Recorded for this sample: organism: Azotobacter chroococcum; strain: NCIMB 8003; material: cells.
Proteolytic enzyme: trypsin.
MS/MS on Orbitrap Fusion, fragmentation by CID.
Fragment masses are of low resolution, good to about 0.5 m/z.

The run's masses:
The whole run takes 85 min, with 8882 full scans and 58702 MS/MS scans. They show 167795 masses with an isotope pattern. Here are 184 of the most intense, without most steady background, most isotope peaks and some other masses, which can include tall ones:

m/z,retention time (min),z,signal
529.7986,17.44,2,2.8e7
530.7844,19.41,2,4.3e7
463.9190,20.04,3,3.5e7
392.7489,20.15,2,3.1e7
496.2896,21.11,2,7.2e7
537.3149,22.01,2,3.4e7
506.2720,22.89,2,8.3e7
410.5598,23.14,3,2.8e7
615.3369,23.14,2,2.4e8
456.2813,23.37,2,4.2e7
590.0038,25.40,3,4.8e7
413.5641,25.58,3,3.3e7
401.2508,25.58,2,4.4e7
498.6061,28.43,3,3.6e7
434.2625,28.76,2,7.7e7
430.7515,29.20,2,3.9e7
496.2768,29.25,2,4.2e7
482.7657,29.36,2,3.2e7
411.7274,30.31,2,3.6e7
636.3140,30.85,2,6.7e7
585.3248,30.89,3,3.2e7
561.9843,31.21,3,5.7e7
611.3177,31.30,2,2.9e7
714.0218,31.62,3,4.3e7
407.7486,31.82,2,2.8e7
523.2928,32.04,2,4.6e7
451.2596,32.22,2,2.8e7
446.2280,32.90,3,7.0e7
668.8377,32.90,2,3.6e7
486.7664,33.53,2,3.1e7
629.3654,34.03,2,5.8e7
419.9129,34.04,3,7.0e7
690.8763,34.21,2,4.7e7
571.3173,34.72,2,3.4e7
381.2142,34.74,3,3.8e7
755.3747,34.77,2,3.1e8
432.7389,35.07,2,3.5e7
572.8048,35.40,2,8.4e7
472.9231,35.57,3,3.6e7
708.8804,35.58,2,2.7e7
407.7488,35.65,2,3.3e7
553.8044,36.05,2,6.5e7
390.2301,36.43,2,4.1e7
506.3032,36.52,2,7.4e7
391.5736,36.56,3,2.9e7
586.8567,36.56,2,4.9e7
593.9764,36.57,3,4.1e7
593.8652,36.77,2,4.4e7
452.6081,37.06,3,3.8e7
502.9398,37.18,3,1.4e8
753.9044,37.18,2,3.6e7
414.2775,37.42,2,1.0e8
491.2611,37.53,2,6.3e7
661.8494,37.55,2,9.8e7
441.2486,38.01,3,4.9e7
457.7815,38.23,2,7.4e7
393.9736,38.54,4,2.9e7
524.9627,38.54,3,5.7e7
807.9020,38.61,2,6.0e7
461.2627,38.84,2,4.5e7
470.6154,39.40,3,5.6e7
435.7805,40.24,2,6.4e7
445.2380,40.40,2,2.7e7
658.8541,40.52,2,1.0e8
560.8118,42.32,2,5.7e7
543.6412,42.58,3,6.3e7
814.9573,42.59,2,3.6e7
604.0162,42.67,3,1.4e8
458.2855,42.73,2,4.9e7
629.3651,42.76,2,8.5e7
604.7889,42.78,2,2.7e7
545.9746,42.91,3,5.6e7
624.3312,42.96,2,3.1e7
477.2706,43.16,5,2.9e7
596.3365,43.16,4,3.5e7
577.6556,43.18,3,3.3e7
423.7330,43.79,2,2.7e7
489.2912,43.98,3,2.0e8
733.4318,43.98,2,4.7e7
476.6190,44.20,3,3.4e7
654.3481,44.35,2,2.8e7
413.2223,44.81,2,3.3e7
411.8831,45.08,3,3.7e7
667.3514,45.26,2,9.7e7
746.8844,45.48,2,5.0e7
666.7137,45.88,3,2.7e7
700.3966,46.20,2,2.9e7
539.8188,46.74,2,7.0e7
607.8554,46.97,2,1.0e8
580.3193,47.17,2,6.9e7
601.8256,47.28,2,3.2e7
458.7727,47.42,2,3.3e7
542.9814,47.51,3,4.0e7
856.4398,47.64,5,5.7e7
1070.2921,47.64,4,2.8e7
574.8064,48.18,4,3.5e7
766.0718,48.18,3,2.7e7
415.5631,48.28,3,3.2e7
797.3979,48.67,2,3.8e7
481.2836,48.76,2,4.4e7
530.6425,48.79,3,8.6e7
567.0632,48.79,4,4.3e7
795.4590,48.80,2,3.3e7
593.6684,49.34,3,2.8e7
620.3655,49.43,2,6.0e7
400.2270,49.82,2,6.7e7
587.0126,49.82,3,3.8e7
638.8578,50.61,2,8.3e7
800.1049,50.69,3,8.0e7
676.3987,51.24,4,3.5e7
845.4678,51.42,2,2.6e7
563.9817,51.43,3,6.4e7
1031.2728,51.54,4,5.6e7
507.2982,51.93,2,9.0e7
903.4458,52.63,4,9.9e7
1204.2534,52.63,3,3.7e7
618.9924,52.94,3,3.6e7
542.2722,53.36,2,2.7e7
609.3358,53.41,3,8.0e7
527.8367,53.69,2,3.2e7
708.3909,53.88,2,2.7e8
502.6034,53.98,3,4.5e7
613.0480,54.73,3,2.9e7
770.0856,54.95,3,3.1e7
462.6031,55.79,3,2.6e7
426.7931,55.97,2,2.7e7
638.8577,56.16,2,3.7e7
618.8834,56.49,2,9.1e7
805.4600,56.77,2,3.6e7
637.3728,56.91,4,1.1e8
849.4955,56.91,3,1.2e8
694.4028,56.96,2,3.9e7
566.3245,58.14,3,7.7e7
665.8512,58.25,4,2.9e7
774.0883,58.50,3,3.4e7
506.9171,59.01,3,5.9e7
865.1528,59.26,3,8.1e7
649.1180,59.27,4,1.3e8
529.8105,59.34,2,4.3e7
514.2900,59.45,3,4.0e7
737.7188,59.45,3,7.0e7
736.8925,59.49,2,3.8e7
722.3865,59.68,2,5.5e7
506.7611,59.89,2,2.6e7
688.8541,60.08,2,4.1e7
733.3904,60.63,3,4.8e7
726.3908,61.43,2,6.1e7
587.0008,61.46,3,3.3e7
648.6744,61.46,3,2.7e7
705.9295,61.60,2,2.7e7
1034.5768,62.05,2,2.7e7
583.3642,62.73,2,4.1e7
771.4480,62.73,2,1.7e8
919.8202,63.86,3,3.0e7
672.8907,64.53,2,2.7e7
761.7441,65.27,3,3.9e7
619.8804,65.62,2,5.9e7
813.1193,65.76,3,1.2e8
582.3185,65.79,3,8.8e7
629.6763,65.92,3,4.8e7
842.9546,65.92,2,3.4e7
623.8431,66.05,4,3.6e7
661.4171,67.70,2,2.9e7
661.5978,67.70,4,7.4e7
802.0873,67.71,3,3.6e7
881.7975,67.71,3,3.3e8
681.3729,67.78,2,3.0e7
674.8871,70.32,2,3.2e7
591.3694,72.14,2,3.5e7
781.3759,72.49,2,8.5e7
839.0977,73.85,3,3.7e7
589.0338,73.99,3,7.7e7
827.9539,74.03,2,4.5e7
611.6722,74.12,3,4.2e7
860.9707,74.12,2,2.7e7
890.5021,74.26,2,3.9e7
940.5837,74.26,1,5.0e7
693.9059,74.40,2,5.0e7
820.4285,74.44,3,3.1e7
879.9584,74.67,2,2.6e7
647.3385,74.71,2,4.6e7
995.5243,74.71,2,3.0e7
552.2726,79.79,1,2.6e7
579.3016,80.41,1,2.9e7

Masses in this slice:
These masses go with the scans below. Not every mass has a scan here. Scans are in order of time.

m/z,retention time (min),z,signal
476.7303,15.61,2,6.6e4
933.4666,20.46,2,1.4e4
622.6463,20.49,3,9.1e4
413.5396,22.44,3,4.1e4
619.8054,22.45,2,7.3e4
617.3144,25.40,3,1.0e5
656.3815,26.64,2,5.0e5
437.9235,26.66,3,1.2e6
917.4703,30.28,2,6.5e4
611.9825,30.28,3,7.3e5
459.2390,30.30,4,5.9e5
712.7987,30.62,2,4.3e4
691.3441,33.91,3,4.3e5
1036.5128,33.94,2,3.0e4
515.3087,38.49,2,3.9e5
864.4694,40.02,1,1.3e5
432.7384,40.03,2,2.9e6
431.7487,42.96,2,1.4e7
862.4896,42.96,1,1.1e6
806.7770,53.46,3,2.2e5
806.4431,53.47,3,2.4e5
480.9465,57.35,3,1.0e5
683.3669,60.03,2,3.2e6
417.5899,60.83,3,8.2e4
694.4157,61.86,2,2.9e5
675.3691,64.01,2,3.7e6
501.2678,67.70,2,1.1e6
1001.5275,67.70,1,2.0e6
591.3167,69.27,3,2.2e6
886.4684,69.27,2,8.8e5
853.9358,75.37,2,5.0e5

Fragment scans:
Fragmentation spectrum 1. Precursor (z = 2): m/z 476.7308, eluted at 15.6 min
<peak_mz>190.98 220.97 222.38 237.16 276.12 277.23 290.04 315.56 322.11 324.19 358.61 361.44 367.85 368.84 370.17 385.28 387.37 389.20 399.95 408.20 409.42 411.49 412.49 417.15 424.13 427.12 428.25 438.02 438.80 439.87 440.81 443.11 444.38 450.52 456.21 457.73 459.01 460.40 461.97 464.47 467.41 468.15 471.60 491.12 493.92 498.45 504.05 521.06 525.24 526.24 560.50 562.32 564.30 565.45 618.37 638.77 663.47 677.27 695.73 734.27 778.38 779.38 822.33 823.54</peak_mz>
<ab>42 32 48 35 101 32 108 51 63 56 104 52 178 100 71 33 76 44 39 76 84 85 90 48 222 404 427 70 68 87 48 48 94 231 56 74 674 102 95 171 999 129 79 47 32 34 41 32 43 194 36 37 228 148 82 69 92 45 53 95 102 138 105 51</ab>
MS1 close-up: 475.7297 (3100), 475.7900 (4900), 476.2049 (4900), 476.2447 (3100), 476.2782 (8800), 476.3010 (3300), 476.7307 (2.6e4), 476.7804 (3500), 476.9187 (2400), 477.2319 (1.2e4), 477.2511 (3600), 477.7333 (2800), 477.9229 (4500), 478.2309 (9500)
Annotation: 190.98 -> a2 | 276.12 -> b3 | 290.04 -> y2 | 367.85 -> y6²⁺ | 389.20 -> b4 | 411.49 -> y7²⁺ | 427.12 -> y3 | 467.41 -> precursor-H2O²⁺ | 526.24 -> b5 | 564.30 -> y4 | 663.47 -> b6 | 677.27 -> y5 | 734.27 -> y6 | 778.38 -> b7
Likeliest peptide: MSGLHHDR
Certainty: 0.99

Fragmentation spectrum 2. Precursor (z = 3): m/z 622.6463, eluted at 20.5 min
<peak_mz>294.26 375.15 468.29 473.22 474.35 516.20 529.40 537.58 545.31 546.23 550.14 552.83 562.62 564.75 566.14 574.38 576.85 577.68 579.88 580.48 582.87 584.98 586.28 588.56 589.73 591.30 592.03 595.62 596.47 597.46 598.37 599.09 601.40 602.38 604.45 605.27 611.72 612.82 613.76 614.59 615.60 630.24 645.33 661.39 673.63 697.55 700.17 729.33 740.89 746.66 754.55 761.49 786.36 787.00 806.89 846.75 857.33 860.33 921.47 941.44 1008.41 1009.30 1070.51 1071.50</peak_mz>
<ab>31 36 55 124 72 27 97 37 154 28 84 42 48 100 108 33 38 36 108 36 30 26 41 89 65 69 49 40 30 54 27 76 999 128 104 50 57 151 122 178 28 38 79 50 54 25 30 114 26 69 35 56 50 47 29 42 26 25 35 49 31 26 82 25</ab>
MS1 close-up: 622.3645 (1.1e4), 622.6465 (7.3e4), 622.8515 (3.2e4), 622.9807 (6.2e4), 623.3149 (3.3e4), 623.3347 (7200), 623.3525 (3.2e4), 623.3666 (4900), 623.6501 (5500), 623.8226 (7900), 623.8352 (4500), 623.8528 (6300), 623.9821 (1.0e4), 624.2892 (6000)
Annotation: 375.15 -> y3 | 473.22 -> y9²⁺ | 545.31 -> y5 | 564.75 -> b15³⁺ | 588.56 -> b10-H2O²⁺ | 597.46 -> b10²⁺ | 645.33 -> b5 | 729.33 -> y13²⁺ | 921.47 -> b7 | 1008.41 -> b8
Likeliest peptide: FM(ox)NHVM(ox)ESGKKAVAER
Certainty: 0.99

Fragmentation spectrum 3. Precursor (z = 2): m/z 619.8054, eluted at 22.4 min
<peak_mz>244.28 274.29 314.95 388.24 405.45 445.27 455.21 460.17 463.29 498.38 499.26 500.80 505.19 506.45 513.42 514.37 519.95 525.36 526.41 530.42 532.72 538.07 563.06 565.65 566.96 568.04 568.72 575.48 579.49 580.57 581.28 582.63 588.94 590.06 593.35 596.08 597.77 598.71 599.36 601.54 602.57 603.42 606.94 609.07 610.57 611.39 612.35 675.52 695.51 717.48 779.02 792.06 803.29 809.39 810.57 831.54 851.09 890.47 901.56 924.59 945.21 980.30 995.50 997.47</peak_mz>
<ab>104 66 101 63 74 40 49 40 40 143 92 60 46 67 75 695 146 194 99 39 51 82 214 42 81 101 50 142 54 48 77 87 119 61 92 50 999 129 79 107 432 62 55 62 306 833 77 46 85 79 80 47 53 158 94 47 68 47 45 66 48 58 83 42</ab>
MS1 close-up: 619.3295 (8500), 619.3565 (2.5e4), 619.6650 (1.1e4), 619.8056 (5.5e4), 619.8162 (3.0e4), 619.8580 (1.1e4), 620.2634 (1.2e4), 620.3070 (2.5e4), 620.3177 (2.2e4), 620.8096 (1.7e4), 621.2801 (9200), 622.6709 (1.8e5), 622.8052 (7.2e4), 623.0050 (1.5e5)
Annotation: 244.28 -> b2 | 274.29 -> y2 | 314.95 -> b3 | 388.24 -> y3 | 498.38 -> y9²⁺ | 525.36 -> y4 | 563.06 -> y10²⁺ | 610.57 -> precursor-H2O²⁺ | 695.51 -> y6 | 809.39 -> y7 | 810.57 -> y7+i | 924.59 -> y8 | 995.50 -> y9
Likeliest peptide: NEADNGLHNVR
Certainty: 0.99

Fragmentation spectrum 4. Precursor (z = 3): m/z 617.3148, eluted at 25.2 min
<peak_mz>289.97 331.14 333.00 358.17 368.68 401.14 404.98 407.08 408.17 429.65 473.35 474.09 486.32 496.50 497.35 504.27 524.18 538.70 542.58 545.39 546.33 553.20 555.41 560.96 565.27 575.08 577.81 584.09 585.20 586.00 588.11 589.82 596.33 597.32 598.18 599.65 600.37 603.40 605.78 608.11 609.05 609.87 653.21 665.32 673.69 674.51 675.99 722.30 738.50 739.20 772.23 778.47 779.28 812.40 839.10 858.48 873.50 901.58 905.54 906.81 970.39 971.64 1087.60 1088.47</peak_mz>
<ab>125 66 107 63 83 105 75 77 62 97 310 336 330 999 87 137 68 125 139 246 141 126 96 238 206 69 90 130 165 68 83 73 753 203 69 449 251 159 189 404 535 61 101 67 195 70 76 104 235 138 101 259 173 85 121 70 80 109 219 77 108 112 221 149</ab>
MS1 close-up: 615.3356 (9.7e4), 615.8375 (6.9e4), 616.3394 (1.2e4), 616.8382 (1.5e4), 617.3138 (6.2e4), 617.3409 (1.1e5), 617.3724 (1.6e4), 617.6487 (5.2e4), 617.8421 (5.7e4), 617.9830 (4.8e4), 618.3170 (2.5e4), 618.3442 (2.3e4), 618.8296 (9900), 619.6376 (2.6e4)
Compared with scan 2, this peptide measures about 15.99 Da lighter. The peaks in common include scan 2's y5 and y9²⁺. Moved by the same mass: scan 2's b7 to 905.54.
Annotation: 473.35 -> y9²⁺ | 496.50 -> b8²⁺ | 545.39 -> y5 | 603.40 -> y11²⁺ | 653.21 -> y12²⁺ or b11²⁺ | 673.69 -> y6 | 674.51 -> y6+i | 738.50 -> b13²⁺ | 778.47 -> y14²⁺ | 858.48 -> y8 | 905.54 -> b7
Likeliest peptide: FM(ox)NHVMESGKKAVAER
Certainty: 0.98

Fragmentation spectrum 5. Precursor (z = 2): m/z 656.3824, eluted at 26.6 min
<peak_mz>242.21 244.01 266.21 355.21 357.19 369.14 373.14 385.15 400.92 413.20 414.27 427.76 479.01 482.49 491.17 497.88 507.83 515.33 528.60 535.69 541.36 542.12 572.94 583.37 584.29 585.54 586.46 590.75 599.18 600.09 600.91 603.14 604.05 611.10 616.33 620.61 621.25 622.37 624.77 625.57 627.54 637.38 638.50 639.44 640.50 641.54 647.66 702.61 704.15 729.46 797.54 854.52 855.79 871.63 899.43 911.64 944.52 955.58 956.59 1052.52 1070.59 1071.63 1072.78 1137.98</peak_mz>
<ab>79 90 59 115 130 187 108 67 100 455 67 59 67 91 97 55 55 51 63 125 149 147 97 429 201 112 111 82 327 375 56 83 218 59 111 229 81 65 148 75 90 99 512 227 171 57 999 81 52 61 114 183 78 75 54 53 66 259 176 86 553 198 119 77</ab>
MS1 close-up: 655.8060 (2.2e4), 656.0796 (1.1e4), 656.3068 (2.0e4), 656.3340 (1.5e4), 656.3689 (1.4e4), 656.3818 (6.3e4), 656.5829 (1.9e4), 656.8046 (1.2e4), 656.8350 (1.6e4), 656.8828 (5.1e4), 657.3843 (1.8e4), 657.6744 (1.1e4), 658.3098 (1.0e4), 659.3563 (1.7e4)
Annotation: 242.21 -> b2 | 357.19 -> b3 | 369.14 -> y3 | 427.76 -> y8²⁺ | 515.33 -> b5 | 583.37 -> y5 | 584.29 -> y5+i | 600.09 -> y11²⁺ | 616.33 -> b6 | 647.66 -> precursor-H2O²⁺ | 729.46 -> b7 | 797.54 -> y7 | 854.52 -> y8 | 955.58 -> y9 | 956.59 -> y9+i | 1070.59 -> y10 | 1071.63 -> y10+i
Likeliest peptide: IKDTGTITLGHR
Certainty: 0.99

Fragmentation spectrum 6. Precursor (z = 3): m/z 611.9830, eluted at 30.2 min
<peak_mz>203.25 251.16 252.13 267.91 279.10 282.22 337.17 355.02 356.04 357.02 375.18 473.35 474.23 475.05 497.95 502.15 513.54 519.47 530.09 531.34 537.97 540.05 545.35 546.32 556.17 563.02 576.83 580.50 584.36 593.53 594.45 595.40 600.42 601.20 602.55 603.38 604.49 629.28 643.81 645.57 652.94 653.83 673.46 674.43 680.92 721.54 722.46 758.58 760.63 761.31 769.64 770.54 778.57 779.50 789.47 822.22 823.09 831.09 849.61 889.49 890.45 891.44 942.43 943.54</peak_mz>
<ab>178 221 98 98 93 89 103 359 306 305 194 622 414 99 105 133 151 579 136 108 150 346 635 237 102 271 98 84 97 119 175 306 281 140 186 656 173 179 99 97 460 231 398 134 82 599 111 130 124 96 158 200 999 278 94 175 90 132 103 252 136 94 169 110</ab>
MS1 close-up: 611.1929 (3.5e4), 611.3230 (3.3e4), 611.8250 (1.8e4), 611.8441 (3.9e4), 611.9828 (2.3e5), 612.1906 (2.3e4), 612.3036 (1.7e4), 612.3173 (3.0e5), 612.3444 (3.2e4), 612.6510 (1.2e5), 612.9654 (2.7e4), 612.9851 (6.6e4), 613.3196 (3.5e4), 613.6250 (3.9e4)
Against scan 4, the neutral mass is about 16.00 Da lighter. Recurring here: that scan's y5, y6, y9²⁺, y11²⁺ and y14²⁺.
Annotation: 251.16 -> a2 | 279.10 -> b2 | 375.18 -> y3 | 473.35 -> y9²⁺ | 519.47 -> y14³⁺ | 537.97 -> y10²⁺ | 545.35 -> y5 | 546.32 -> y5+i | 603.38 -> y11²⁺ | 629.28 -> b5 | 645.57 -> b11²⁺ | 652.94 -> y12²⁺ | 673.46 -> y6 | 674.43 -> y6+i | 680.92 -> b12²⁺ | 721.54 -> y13²⁺ | 778.57 -> y14²⁺
Likeliest peptide: FMNHVMESGKKAVAER
Certainty: 0.99

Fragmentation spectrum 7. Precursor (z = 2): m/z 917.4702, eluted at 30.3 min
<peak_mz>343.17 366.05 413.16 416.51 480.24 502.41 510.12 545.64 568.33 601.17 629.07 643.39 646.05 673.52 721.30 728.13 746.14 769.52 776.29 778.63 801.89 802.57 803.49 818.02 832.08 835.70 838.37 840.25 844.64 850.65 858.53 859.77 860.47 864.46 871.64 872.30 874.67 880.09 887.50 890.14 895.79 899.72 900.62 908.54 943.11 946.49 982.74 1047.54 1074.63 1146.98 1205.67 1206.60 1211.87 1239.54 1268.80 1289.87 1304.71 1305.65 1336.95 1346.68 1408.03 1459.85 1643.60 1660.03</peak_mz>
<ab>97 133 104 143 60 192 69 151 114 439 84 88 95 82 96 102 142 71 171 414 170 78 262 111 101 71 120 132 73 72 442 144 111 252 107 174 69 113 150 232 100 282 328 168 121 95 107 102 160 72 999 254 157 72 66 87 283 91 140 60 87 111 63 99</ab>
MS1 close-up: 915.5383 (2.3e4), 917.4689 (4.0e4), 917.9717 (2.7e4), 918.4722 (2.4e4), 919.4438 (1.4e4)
Against scan 4, the neutral mass is about 16.00 Da lighter. Shared peaks include scan 4's y6, y8 and y14²⁺.
Annotation: 673.52 -> y6 | 769.52 -> y14-H2O²⁺ | 778.63 -> y14²⁺ | 858.53 -> y8 | 872.30 -> b7-NH3 | 908.54 -> precursor-H2O²⁺ | 1074.63 -> y10 | 1205.67 -> y11 | 1206.60 -> y11+i | 1304.71 -> y12 | 1305.65 -> y12+i | 1459.85 -> b13
Likeliest peptide: FMNHVMESGKKAVAER
Certainty: 0.99

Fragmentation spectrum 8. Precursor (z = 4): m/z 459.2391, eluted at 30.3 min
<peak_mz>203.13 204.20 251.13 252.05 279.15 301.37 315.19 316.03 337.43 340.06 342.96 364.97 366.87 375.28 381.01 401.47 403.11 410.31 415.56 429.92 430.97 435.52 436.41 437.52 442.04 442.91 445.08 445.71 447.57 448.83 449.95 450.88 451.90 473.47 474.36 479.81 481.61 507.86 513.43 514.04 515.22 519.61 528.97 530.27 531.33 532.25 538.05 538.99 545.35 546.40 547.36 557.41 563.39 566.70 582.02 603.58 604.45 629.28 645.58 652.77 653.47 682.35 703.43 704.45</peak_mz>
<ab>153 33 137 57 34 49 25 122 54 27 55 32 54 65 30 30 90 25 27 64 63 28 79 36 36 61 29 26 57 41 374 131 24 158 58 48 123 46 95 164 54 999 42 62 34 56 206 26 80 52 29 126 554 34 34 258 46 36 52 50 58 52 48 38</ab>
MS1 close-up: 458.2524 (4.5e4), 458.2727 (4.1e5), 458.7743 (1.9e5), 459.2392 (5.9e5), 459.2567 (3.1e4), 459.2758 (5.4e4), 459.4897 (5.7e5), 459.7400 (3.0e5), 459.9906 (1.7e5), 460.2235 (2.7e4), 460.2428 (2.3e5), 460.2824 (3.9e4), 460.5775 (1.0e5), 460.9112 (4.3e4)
The same neutral mass as scan 6, at another charge and at about the same time. The peaks in common include that scan's b2, b5, y5, y9²⁺, y10²⁺, y11²⁺ and y14³⁺.
Annotation: 251.13 -> a2 | 279.15 -> b2 | 316.03 -> y9³⁺ | 473.47 -> y9²⁺ | 481.61 -> y13³⁺ or b13-H2O³⁺ | 519.61 -> y14³⁺ | 530.27 -> b4 | 538.05 -> y10²⁺ | 545.35 -> y5 | 563.39 -> y15³⁺ | 603.58 -> y11²⁺ | 629.28 -> b5
Likeliest peptide: FMNHVMESGKKAVAER
Certainty: 0.99

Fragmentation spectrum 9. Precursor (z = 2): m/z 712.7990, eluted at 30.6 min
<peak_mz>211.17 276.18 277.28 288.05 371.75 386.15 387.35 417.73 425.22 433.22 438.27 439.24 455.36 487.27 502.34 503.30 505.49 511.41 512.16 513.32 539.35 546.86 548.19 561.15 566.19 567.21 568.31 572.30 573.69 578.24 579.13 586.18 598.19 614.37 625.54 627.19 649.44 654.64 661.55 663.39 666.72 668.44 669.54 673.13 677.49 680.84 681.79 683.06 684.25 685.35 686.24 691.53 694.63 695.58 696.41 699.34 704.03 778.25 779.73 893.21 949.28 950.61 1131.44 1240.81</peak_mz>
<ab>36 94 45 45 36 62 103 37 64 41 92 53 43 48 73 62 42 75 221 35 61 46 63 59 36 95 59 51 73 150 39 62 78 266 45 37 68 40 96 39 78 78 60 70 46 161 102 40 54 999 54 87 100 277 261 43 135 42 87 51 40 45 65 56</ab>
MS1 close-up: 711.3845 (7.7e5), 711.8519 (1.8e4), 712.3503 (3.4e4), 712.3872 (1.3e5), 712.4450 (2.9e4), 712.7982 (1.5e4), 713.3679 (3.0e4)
Annotation: 288.05 -> a3 | 561.15 -> y4-NH3 | 578.24 -> y4 | 579.13 -> y4+i | 691.53 -> y5 | 704.03 -> precursor-H2O²⁺ | 778.25 -> y6 | 949.28 -> y8
Likeliest peptide: SPMC(cam)GNSIC(cam)QDR
Certainty: 0.90

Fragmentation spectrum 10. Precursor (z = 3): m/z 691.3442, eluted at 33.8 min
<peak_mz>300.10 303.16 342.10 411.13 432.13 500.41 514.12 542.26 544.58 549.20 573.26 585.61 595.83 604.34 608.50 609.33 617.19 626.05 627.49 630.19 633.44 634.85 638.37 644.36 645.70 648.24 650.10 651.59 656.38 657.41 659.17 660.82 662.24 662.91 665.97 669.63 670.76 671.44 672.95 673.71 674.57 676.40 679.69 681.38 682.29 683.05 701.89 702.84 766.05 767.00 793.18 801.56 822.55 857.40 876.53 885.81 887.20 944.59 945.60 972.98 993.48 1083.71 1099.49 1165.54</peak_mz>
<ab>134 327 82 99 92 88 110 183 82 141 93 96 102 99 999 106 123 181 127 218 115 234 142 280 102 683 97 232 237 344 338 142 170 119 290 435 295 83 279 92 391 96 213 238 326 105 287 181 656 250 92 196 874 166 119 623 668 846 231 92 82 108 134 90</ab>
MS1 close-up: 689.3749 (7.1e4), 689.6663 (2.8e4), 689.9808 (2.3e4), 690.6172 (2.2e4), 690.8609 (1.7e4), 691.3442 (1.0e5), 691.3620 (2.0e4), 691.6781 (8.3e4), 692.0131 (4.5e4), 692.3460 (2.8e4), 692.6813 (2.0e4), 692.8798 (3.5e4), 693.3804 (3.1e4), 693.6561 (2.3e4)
Annotation: 300.10 -> b3 | 303.16 -> y2 | 411.13 -> b4-H2O | 432.13 -> y3 | 542.26 -> b5 | 544.58 -> y8²⁺ | 608.50 -> y9²⁺ | 630.19 -> y15³⁺ | 665.97 -> y10²⁺ | 671.44 -> b6 | 674.57 -> y5 | 766.05 -> y12²⁺ | 822.55 -> y13²⁺ | 857.40 -> b8 | 876.53 -> b15-H2O²⁺ | 885.81 -> b15²⁺ | 887.20 -> y14²⁺ | 944.59 -> y15²⁺ | 993.48 -> y16²⁺
Likeliest peptide: SPDELEADKQRELEEQR
Certainty: 0.99

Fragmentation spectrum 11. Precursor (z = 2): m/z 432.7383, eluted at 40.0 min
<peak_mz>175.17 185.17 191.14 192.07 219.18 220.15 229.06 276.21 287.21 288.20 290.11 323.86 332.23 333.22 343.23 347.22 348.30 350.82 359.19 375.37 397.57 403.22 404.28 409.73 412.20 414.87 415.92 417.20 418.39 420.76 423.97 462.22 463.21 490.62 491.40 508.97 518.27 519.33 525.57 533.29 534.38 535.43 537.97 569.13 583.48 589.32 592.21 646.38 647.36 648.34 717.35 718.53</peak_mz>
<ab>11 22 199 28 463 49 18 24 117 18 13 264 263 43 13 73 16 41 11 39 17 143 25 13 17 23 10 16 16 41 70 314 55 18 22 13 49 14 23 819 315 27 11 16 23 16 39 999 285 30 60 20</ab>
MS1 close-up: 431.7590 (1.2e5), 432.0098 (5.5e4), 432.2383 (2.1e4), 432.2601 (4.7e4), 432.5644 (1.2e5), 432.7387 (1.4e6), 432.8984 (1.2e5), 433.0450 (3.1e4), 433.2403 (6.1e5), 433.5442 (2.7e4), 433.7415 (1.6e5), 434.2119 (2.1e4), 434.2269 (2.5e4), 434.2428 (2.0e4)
Annotation: 191.14 -> a2 | 219.18 -> b2 | 276.21 -> y2 | 323.86 -> y6²⁺ | 332.23 -> b3 | 347.22 -> y3 | 403.22 -> b4 | 404.28 -> b4+i | 462.22 -> y4 | 463.21 -> y4+i | 518.27 -> b5 | 519.33 -> b5+i | 533.29 -> y5 | 534.38 -> y5+i | 646.38 -> y6 | 647.36 -> y6+i | 717.35 -> y7 | 718.53 -> y7+i
Likeliest peptide: FAIADATR
Certainty: 0.99

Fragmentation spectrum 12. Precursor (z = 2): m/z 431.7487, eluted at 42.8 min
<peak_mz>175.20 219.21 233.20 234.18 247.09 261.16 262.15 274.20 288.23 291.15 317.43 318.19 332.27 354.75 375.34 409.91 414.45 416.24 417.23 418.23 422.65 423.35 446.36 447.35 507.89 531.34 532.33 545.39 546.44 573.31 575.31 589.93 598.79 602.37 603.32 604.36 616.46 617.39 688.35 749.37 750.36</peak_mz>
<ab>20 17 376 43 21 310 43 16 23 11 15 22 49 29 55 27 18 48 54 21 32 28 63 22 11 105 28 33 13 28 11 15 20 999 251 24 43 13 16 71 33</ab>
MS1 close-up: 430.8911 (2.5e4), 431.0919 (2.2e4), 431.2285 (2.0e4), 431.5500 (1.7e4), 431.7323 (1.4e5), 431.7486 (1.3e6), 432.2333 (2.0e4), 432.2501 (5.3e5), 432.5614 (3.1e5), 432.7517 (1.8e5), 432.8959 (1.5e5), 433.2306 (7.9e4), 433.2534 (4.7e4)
Annotation: 233.20 -> a2 | 261.16 -> b2 | 288.23 -> y2 | 332.27 -> b3 | 375.34 -> y6²⁺ | 416.24 -> y3 | 531.34 -> y4 | 532.33 -> y4+i | 575.31 -> b5 | 602.37 -> y5 | 603.32 -> y5+i | 688.35 -> b6 | 749.37 -> y6 | 750.36 -> y6+i
Likeliest peptide: LFADQIR
Certainty: 0.99

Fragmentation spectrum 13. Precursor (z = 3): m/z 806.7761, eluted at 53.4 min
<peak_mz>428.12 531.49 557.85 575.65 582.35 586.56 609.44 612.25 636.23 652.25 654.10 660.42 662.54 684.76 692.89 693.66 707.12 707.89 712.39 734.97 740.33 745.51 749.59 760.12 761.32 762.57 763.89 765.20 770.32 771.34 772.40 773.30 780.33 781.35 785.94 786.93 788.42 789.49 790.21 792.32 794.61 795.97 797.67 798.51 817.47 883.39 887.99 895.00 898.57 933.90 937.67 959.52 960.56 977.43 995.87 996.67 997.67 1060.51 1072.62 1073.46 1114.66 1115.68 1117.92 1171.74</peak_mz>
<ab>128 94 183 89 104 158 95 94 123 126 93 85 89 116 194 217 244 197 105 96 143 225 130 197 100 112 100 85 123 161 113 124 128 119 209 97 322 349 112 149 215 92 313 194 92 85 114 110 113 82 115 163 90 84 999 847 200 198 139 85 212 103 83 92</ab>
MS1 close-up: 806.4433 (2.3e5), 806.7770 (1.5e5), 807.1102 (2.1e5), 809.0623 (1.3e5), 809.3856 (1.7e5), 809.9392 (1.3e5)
Annotation: 428.12 -> b4 | 586.56 -> y12²⁺ | 652.25 -> b13²⁺ | 995.87 -> y20²⁺ | 1114.66 -> y11 | 1115.68 -> y11+i | 1171.74 -> y12
Likeliest peptide: SPDKPVGSFLFAGPTGVGKTEVAR with an M+1 precursor
Certainty: 0.40
Other contenders: something unlisted (prob. 0.60)

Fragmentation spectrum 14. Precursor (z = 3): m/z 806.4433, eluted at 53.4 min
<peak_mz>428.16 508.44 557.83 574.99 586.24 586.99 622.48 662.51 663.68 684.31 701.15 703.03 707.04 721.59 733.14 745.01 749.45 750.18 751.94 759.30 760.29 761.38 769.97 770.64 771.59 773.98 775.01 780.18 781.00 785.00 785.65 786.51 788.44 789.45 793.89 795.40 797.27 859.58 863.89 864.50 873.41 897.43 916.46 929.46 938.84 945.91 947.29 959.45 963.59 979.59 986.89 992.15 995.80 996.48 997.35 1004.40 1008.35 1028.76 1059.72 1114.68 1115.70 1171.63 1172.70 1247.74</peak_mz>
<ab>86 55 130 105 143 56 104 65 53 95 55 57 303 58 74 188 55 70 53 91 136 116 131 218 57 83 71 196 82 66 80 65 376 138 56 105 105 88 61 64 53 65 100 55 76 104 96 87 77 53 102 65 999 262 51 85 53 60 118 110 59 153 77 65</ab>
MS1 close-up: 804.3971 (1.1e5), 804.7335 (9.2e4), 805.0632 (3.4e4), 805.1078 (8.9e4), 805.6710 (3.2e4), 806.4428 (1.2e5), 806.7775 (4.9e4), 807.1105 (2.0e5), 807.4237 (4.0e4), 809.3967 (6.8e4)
Annotation: 428.16 -> b4 | 557.83 -> y11²⁺ | 586.24 -> y12²⁺ | 707.04 -> y21³⁺ | 760.29 -> y7 | 780.18 -> b16²⁺ | 859.58 -> y8 | 916.46 -> y9 | 947.29 -> y19²⁺ | 995.80 -> y20²⁺ | 1059.72 -> y21²⁺ | 1114.68 -> y11 | 1115.70 -> y11+i | 1171.63 -> y12 | 1172.70 -> y12+i
Likeliest peptide: SPDKPVGSFLFAGPTGVGKTEVAR
Certainty: 0.99

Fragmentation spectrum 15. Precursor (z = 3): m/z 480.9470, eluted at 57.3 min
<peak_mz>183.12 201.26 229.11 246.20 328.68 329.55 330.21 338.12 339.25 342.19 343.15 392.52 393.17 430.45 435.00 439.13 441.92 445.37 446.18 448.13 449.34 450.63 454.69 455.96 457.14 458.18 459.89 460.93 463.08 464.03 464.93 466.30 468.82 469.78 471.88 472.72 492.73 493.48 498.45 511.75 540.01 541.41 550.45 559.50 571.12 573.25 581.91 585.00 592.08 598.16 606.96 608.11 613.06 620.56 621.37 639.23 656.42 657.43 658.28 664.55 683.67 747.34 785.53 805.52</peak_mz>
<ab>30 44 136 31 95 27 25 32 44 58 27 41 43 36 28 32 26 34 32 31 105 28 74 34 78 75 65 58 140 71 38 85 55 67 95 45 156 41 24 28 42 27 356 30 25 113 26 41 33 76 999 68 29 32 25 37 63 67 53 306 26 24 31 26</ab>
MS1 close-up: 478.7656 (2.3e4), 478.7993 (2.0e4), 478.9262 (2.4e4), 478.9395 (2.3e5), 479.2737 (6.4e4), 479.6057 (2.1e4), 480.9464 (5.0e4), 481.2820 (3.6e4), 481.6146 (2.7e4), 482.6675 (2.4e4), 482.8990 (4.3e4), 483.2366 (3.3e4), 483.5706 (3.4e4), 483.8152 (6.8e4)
Annotation: 246.20 -> y2 | 328.68 -> y6²⁺ | 342.19 -> b3 | 449.34 -> y8²⁺ | 457.14 -> b4 | 492.73 -> y9²⁺ | 550.45 -> y10²⁺ | 606.96 -> y11²⁺ | 656.42 -> y6 | 657.43 -> b6 | 664.55 -> y12²⁺ | 785.53 -> b7
Likeliest peptide: LDLDSIKPLAEAR
Certainty: 0.99

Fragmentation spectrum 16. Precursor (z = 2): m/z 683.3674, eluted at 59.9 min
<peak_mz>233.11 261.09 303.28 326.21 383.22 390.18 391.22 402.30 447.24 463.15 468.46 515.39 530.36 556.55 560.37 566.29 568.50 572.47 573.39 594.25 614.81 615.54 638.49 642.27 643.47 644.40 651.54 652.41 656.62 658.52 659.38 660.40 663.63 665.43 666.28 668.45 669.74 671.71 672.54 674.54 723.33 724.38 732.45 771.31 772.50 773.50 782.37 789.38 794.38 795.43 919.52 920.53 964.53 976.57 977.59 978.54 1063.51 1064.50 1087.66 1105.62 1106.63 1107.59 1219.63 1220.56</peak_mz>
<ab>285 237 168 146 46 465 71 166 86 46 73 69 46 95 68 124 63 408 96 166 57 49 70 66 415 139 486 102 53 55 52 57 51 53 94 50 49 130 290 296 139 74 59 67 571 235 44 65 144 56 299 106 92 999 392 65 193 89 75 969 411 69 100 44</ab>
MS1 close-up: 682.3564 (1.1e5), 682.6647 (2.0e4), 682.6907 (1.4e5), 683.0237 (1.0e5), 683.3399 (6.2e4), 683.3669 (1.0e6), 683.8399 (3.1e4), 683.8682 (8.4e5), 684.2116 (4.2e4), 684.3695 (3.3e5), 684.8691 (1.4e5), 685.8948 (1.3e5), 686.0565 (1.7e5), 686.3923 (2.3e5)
Annotation: 233.11 -> a2 | 261.09 -> b2 | 303.28 -> y3 | 390.18 -> b3 | 391.22 -> b3+i | 402.30 -> y4 | 447.24 -> b4 | 515.39 -> y5 | 566.29 -> a5 | 572.47 -> y6 | 573.39 -> y6+i | 594.25 -> b5 | 643.47 -> y7 | 644.40 -> y7+i | 674.54 -> precursor-H2O²⁺ | 723.33 -> b6 | 724.38 -> b6+i | 772.50 -> y8 | 773.50 -> y8+i | 794.38 -> b7 | 795.43 -> b7+i | 919.52 -> y9 | 920.53 -> y9+i | 964.53 -> b9 | 976.57 -> y10 | 977.59 -> y10+i | 1063.51 -> b10 | 1064.50 -> b10+i | 1087.66 -> y11-H2O | 1105.62 -> y11 | 1106.63 -> y11+i | 1219.63 -> b12 | 1220.56 -> b12+i
Likeliest peptide: M(ox)IEGFEAGLVGVK
Certainty: 0.99

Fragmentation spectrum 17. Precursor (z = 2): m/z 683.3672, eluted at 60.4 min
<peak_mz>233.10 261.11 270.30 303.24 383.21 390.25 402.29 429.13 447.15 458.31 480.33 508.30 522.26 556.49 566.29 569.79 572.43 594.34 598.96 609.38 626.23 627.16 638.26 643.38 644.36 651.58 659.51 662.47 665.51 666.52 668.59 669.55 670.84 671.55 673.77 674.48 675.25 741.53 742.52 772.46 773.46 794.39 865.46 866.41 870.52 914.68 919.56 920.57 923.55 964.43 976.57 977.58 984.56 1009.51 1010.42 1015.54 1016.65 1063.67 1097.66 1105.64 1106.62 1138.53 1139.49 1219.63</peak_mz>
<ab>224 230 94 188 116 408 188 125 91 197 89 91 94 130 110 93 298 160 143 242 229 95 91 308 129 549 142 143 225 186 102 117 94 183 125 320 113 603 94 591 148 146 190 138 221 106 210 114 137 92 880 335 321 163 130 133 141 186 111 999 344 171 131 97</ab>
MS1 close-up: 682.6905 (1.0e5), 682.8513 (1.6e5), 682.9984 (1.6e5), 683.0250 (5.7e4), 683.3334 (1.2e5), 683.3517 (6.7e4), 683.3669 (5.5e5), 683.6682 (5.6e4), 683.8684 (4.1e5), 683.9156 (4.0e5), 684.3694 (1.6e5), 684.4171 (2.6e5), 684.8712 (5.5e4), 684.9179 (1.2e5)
Same precursor as scan 16. Shared peaks include scan 16's y3, y4, y6, y7, y8, y9, y10 and y11.
Annotation: 233.10 -> a2 | 261.11 -> b2 | 303.24 -> y3 | 390.25 -> b3 | 402.29 -> y4 | 429.13 -> b4-H2O | 447.15 -> b4 | 566.29 -> a5 | 572.43 -> y6 | 594.34 -> b5 | 643.38 -> y7 | 644.36 -> y7+i | 674.48 -> precursor-H2O²⁺ | 772.46 -> y8 | 773.46 -> y8+i | 794.39 -> b7 | 919.56 -> y9 | 920.57 -> y9+i | 964.43 -> b9 | 976.57 -> y10 | 977.58 -> y10+i | 1063.67 -> b10 | 1105.64 -> y11 | 1106.62 -> y11+i | 1219.63 -> b12
Likeliest peptide: M(ox)IEGFEAGLVGVK
Certainty: 0.99

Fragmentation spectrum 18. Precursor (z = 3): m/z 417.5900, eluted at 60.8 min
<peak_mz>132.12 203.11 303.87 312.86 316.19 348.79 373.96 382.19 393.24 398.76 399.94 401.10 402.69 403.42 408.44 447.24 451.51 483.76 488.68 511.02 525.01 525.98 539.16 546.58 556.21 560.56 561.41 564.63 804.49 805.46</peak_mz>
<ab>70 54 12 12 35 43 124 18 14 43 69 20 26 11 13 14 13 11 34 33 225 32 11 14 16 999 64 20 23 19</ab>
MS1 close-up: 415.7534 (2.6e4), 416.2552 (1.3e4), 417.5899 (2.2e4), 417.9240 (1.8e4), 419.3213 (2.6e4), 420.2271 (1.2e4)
Annotation: 132.12 -> y1 | 203.11 -> y2 | 373.96 -> b10³⁺ | 393.24 -> b3 | 402.69 -> b7²⁺ | 525.01 -> b9²⁺ | 560.56 -> b10²⁺ | 804.49 -> b7
Likeliest peptide: RHVQVALPFAL
Certainty: 0.99

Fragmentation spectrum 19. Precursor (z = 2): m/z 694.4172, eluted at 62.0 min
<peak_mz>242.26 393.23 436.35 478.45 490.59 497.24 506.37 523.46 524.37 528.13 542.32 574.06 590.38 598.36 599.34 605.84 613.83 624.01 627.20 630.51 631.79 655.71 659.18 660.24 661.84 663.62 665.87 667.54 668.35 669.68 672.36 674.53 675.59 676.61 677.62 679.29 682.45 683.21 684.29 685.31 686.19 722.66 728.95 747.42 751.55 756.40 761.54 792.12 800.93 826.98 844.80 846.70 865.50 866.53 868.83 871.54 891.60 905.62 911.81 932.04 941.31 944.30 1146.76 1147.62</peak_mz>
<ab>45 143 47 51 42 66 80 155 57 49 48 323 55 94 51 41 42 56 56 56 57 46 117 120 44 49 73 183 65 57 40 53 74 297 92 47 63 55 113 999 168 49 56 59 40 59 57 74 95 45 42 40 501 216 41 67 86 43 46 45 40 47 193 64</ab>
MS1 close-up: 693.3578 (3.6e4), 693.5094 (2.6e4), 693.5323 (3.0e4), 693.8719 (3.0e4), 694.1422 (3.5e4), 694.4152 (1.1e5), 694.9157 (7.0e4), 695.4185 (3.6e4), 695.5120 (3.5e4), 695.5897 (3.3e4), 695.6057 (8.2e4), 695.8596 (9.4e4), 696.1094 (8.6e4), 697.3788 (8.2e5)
Annotation: 242.26 -> b2 | 393.23 -> b4-NH3 | 497.24 -> y5 | 506.37 -> b5-NH3 | 523.46 -> b5 | 524.37 -> b5+i | 574.06 -> y12²⁺ | 598.36 -> y6 | 660.24 -> b7-NH3 | 685.31 -> precursor-H2O²⁺ | 751.55 -> y8-NH3 | 865.50 -> y9 | 866.53 -> y9+i | 891.60 -> b9 | 1146.76 -> y12 | 1147.62 -> y12+i
Likeliest peptide: QLPALPGLTPRPGA
Certainty: 0.60
Other contenders: something unlisted (prob. 0.40)

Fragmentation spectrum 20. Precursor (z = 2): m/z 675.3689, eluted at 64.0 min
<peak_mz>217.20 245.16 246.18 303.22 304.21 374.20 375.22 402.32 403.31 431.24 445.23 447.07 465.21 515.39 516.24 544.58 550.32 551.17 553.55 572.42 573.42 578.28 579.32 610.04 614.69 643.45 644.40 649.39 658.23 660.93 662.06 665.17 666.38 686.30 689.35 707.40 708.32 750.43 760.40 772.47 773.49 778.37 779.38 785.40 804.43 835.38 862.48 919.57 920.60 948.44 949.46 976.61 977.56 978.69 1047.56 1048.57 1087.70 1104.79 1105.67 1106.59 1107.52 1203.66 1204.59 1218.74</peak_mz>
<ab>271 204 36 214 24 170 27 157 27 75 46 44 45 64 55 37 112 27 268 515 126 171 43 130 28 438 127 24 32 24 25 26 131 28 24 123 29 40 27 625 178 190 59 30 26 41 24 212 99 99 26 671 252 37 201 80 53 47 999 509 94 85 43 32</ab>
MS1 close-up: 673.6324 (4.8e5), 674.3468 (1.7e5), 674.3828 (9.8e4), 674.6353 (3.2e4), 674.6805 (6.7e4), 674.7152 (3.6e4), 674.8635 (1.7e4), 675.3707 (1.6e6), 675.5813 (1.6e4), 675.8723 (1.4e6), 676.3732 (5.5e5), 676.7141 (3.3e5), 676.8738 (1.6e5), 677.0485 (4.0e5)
Relative to scan 17, this peptide measures about 16.00 Da lighter. The peaks in common include scan 17's y3, y4, y6, y7, y8, y9, y10 and y11. Shifted by that mass: scan 17's b2 to 245.16, b3 to 374.20, b4 to 431.24, b5 to 578.28, b7 to 778.37.
Annotation: 217.20 -> a2 | 245.16 -> b2 | 246.18 -> y2 | 303.22 -> y3 | 374.20 -> b3 | 375.22 -> b3+i | 402.32 -> y4 | 431.24 -> b4 | 515.39 -> y5 | 550.32 -> a5 | 553.55 -> y11²⁺ | 572.42 -> y6 | 573.42 -> y6+i | 578.28 -> b5 | 579.32 -> b5+i | 610.04 -> y12²⁺ | 643.45 -> y7 | 644.40 -> y7+i | 666.38 -> precursor-H2O²⁺ | 689.35 -> b6-H2O | 707.40 -> b6 | 708.32 -> b6+i | 750.43 -> a7 | 760.40 -> b7-H2O | 772.47 -> y8 | 773.49 -> y8+i | 778.37 -> b7 | 779.38 -> b7+i | 835.38 -> b8 | 919.57 -> y9 | 920.60 -> y9+i | 948.44 -> b9 | 949.46 -> b9+i | 976.61 -> y10 | 977.56 -> y10+i | 1047.56 -> b10 | 1048.57 -> b10+i | 1087.70 -> y11-H2O | 1105.67 -> y11 | 1106.59 -> y11+i | 1203.66 -> b12 | 1204.59 -> b12+i | 1218.74 -> y12
Likeliest peptide: MIEGFEAGLVGVK
Certainty: 0.99

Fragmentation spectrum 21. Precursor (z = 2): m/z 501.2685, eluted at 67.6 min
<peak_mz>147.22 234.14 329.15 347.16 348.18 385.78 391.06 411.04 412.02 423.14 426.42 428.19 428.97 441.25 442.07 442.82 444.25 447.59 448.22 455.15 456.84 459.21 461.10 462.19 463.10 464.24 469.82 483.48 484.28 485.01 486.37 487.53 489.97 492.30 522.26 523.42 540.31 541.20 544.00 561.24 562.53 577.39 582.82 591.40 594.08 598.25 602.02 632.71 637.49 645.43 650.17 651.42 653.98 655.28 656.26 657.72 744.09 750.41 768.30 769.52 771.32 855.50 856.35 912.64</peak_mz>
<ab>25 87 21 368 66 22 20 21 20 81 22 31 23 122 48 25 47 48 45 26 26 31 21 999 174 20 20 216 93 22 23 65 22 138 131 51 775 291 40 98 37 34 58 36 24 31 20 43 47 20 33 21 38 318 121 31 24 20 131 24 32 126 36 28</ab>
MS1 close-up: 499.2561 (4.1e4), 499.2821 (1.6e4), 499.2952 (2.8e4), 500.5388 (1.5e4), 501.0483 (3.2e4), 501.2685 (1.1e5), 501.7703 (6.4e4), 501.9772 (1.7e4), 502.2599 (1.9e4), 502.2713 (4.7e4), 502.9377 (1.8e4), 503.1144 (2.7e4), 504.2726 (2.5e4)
Annotation: 234.14 -> y3 | 329.15 -> y4-H2O | 347.16 -> y4 | 423.14 -> b4-H2O | 441.25 -> b4 | 442.07 -> b4+i | 444.25 -> y5-H2O | 462.19 -> y5 | 463.10 -> y5+i | 492.30 -> precursor-H2O²⁺ | 522.26 -> b5-H2O | 523.42 -> b5-H2O+i | 540.31 -> b5 | 541.20 -> b5+i | 561.24 -> y6 | 655.28 -> b6 | 656.26 -> b6+i | 750.41 -> b7-H2O | 768.30 -> b7 | 771.32 -> y8 | 855.50 -> b8 | 856.35 -> b8+i
Likeliest peptide: ETPLVDLSGA
Certainty: 0.99

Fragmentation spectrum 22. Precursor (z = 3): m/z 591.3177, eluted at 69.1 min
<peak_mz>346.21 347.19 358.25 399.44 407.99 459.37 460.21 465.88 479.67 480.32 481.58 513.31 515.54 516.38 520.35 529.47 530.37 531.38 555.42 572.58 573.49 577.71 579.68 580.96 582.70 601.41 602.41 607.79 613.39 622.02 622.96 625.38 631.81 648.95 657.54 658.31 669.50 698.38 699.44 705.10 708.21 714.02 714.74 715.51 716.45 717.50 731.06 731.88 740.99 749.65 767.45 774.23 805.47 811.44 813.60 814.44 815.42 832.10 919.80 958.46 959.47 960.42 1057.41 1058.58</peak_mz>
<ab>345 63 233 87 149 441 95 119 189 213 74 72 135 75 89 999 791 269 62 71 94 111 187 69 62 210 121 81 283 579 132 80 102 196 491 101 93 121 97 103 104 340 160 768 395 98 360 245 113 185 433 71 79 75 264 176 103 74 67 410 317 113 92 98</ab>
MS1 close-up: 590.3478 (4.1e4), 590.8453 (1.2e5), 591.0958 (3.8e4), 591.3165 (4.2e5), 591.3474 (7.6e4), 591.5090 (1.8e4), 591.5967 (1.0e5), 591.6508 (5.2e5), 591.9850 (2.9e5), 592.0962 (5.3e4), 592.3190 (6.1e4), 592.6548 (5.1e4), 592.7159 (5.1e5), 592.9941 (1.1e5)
Annotation: 346.21 -> y3 | 358.25 -> y7²⁺ | 407.99 -> y8²⁺ | 459.37 -> y4 | 460.21 -> y4+i | 479.67 -> b9²⁺ | 481.58 -> y9²⁺ | 513.31 -> y5-NH3 | 520.35 -> b5 or b10-H2O²⁺ | 529.47 -> b10²⁺ | 530.37 -> y5 | 531.38 -> y5+i | 601.41 -> y6 | 622.02 -> b12²⁺ | 657.54 -> b13²⁺ | 698.38 -> y7-NH3 | 705.10 -> b14-H2O²⁺ | 714.02 -> b14²⁺ | 715.51 -> y7 | 716.45 -> y7+i | 749.65 -> b15²⁺ | 811.44 -> b8 | 813.60 -> b16²⁺ | 958.46 -> b9 | 959.47 -> b9+i
Likeliest peptide: DGHPLFSGFVNAALAQK
Certainty: 0.99

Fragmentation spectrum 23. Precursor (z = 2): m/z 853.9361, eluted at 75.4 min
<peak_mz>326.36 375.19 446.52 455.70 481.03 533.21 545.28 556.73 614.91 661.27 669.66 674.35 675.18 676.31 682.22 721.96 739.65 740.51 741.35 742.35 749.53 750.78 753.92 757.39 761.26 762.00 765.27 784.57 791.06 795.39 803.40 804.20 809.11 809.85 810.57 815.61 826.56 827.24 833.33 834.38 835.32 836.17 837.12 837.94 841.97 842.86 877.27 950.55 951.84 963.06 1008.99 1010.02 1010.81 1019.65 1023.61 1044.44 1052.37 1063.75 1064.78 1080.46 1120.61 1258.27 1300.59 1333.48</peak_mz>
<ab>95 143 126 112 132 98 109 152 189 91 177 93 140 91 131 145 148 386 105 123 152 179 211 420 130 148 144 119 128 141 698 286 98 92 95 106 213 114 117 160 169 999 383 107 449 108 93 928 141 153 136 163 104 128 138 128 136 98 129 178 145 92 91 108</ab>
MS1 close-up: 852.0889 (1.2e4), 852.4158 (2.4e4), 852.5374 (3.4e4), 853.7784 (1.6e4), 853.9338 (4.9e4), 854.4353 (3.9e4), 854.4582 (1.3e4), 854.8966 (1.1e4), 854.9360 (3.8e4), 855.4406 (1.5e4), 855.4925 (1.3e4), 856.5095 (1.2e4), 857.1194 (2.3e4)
Annotation: 375.19 -> y3 | 545.28 -> y5 | 674.35 -> y6 | 740.51 -> b6-NH3 | 741.35 -> b6-NH3+i | 753.92 -> y12²⁺ | 757.39 -> b6 | 803.40 -> y7 | 804.20 -> y7+i | 950.55 -> y8
Likeliest peptide: LSWEQLFEEVAEAR
Certainty: 0.99

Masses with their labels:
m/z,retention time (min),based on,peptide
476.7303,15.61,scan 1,MSGLHHDR
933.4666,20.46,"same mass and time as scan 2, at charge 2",FM(ox)NHVM(ox)ESGKKAVAER
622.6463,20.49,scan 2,FM(ox)NHVM(ox)ESGKKAVAER
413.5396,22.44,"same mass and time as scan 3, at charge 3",NEADNGLHNVR
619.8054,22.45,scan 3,NEADNGLHNVR
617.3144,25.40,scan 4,FM(ox)NHVMESGKKAVAER
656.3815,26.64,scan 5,IKDTGTITLGHR
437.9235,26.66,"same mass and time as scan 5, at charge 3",IKDTGTITLGHR
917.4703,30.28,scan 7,FMNHVMESGKKAVAER
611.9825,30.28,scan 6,FMNHVMESGKKAVAER
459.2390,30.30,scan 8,FMNHVMESGKKAVAER
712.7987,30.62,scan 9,SPMC(cam)GNSIC(cam)QDR
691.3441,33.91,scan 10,SPDELEADKQRELEEQR
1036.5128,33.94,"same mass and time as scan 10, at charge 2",SPDELEADKQRELEEQR
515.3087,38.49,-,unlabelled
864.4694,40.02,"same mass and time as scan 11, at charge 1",FAIADATR
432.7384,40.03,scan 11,FAIADATR
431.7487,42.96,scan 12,LFADQIR
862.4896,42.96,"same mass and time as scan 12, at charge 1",LFADQIR
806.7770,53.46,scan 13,SPDKPVGSFLFAGPTGVGKTEVAR with an M+1 precursor (only a guess)
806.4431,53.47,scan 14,SPDKPVGSFLFAGPTGVGKTEVAR
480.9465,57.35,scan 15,LDLDSIKPLAEAR
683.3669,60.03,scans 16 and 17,M(ox)IEGFEAGLVGVK
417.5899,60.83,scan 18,RHVQVALPFAL
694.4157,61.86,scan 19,QLPALPGLTPRPGA (uncertain)
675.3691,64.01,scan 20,MIEGFEAGLVGVK
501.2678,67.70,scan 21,ETPLVDLSGA
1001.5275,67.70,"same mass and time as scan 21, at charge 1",ETPLVDLSGA
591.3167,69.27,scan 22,DGHPLFSGFVNAALAQK
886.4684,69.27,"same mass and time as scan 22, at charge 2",DGHPLFSGFVNAALAQK
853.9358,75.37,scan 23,LSWEQLFEEVAEAR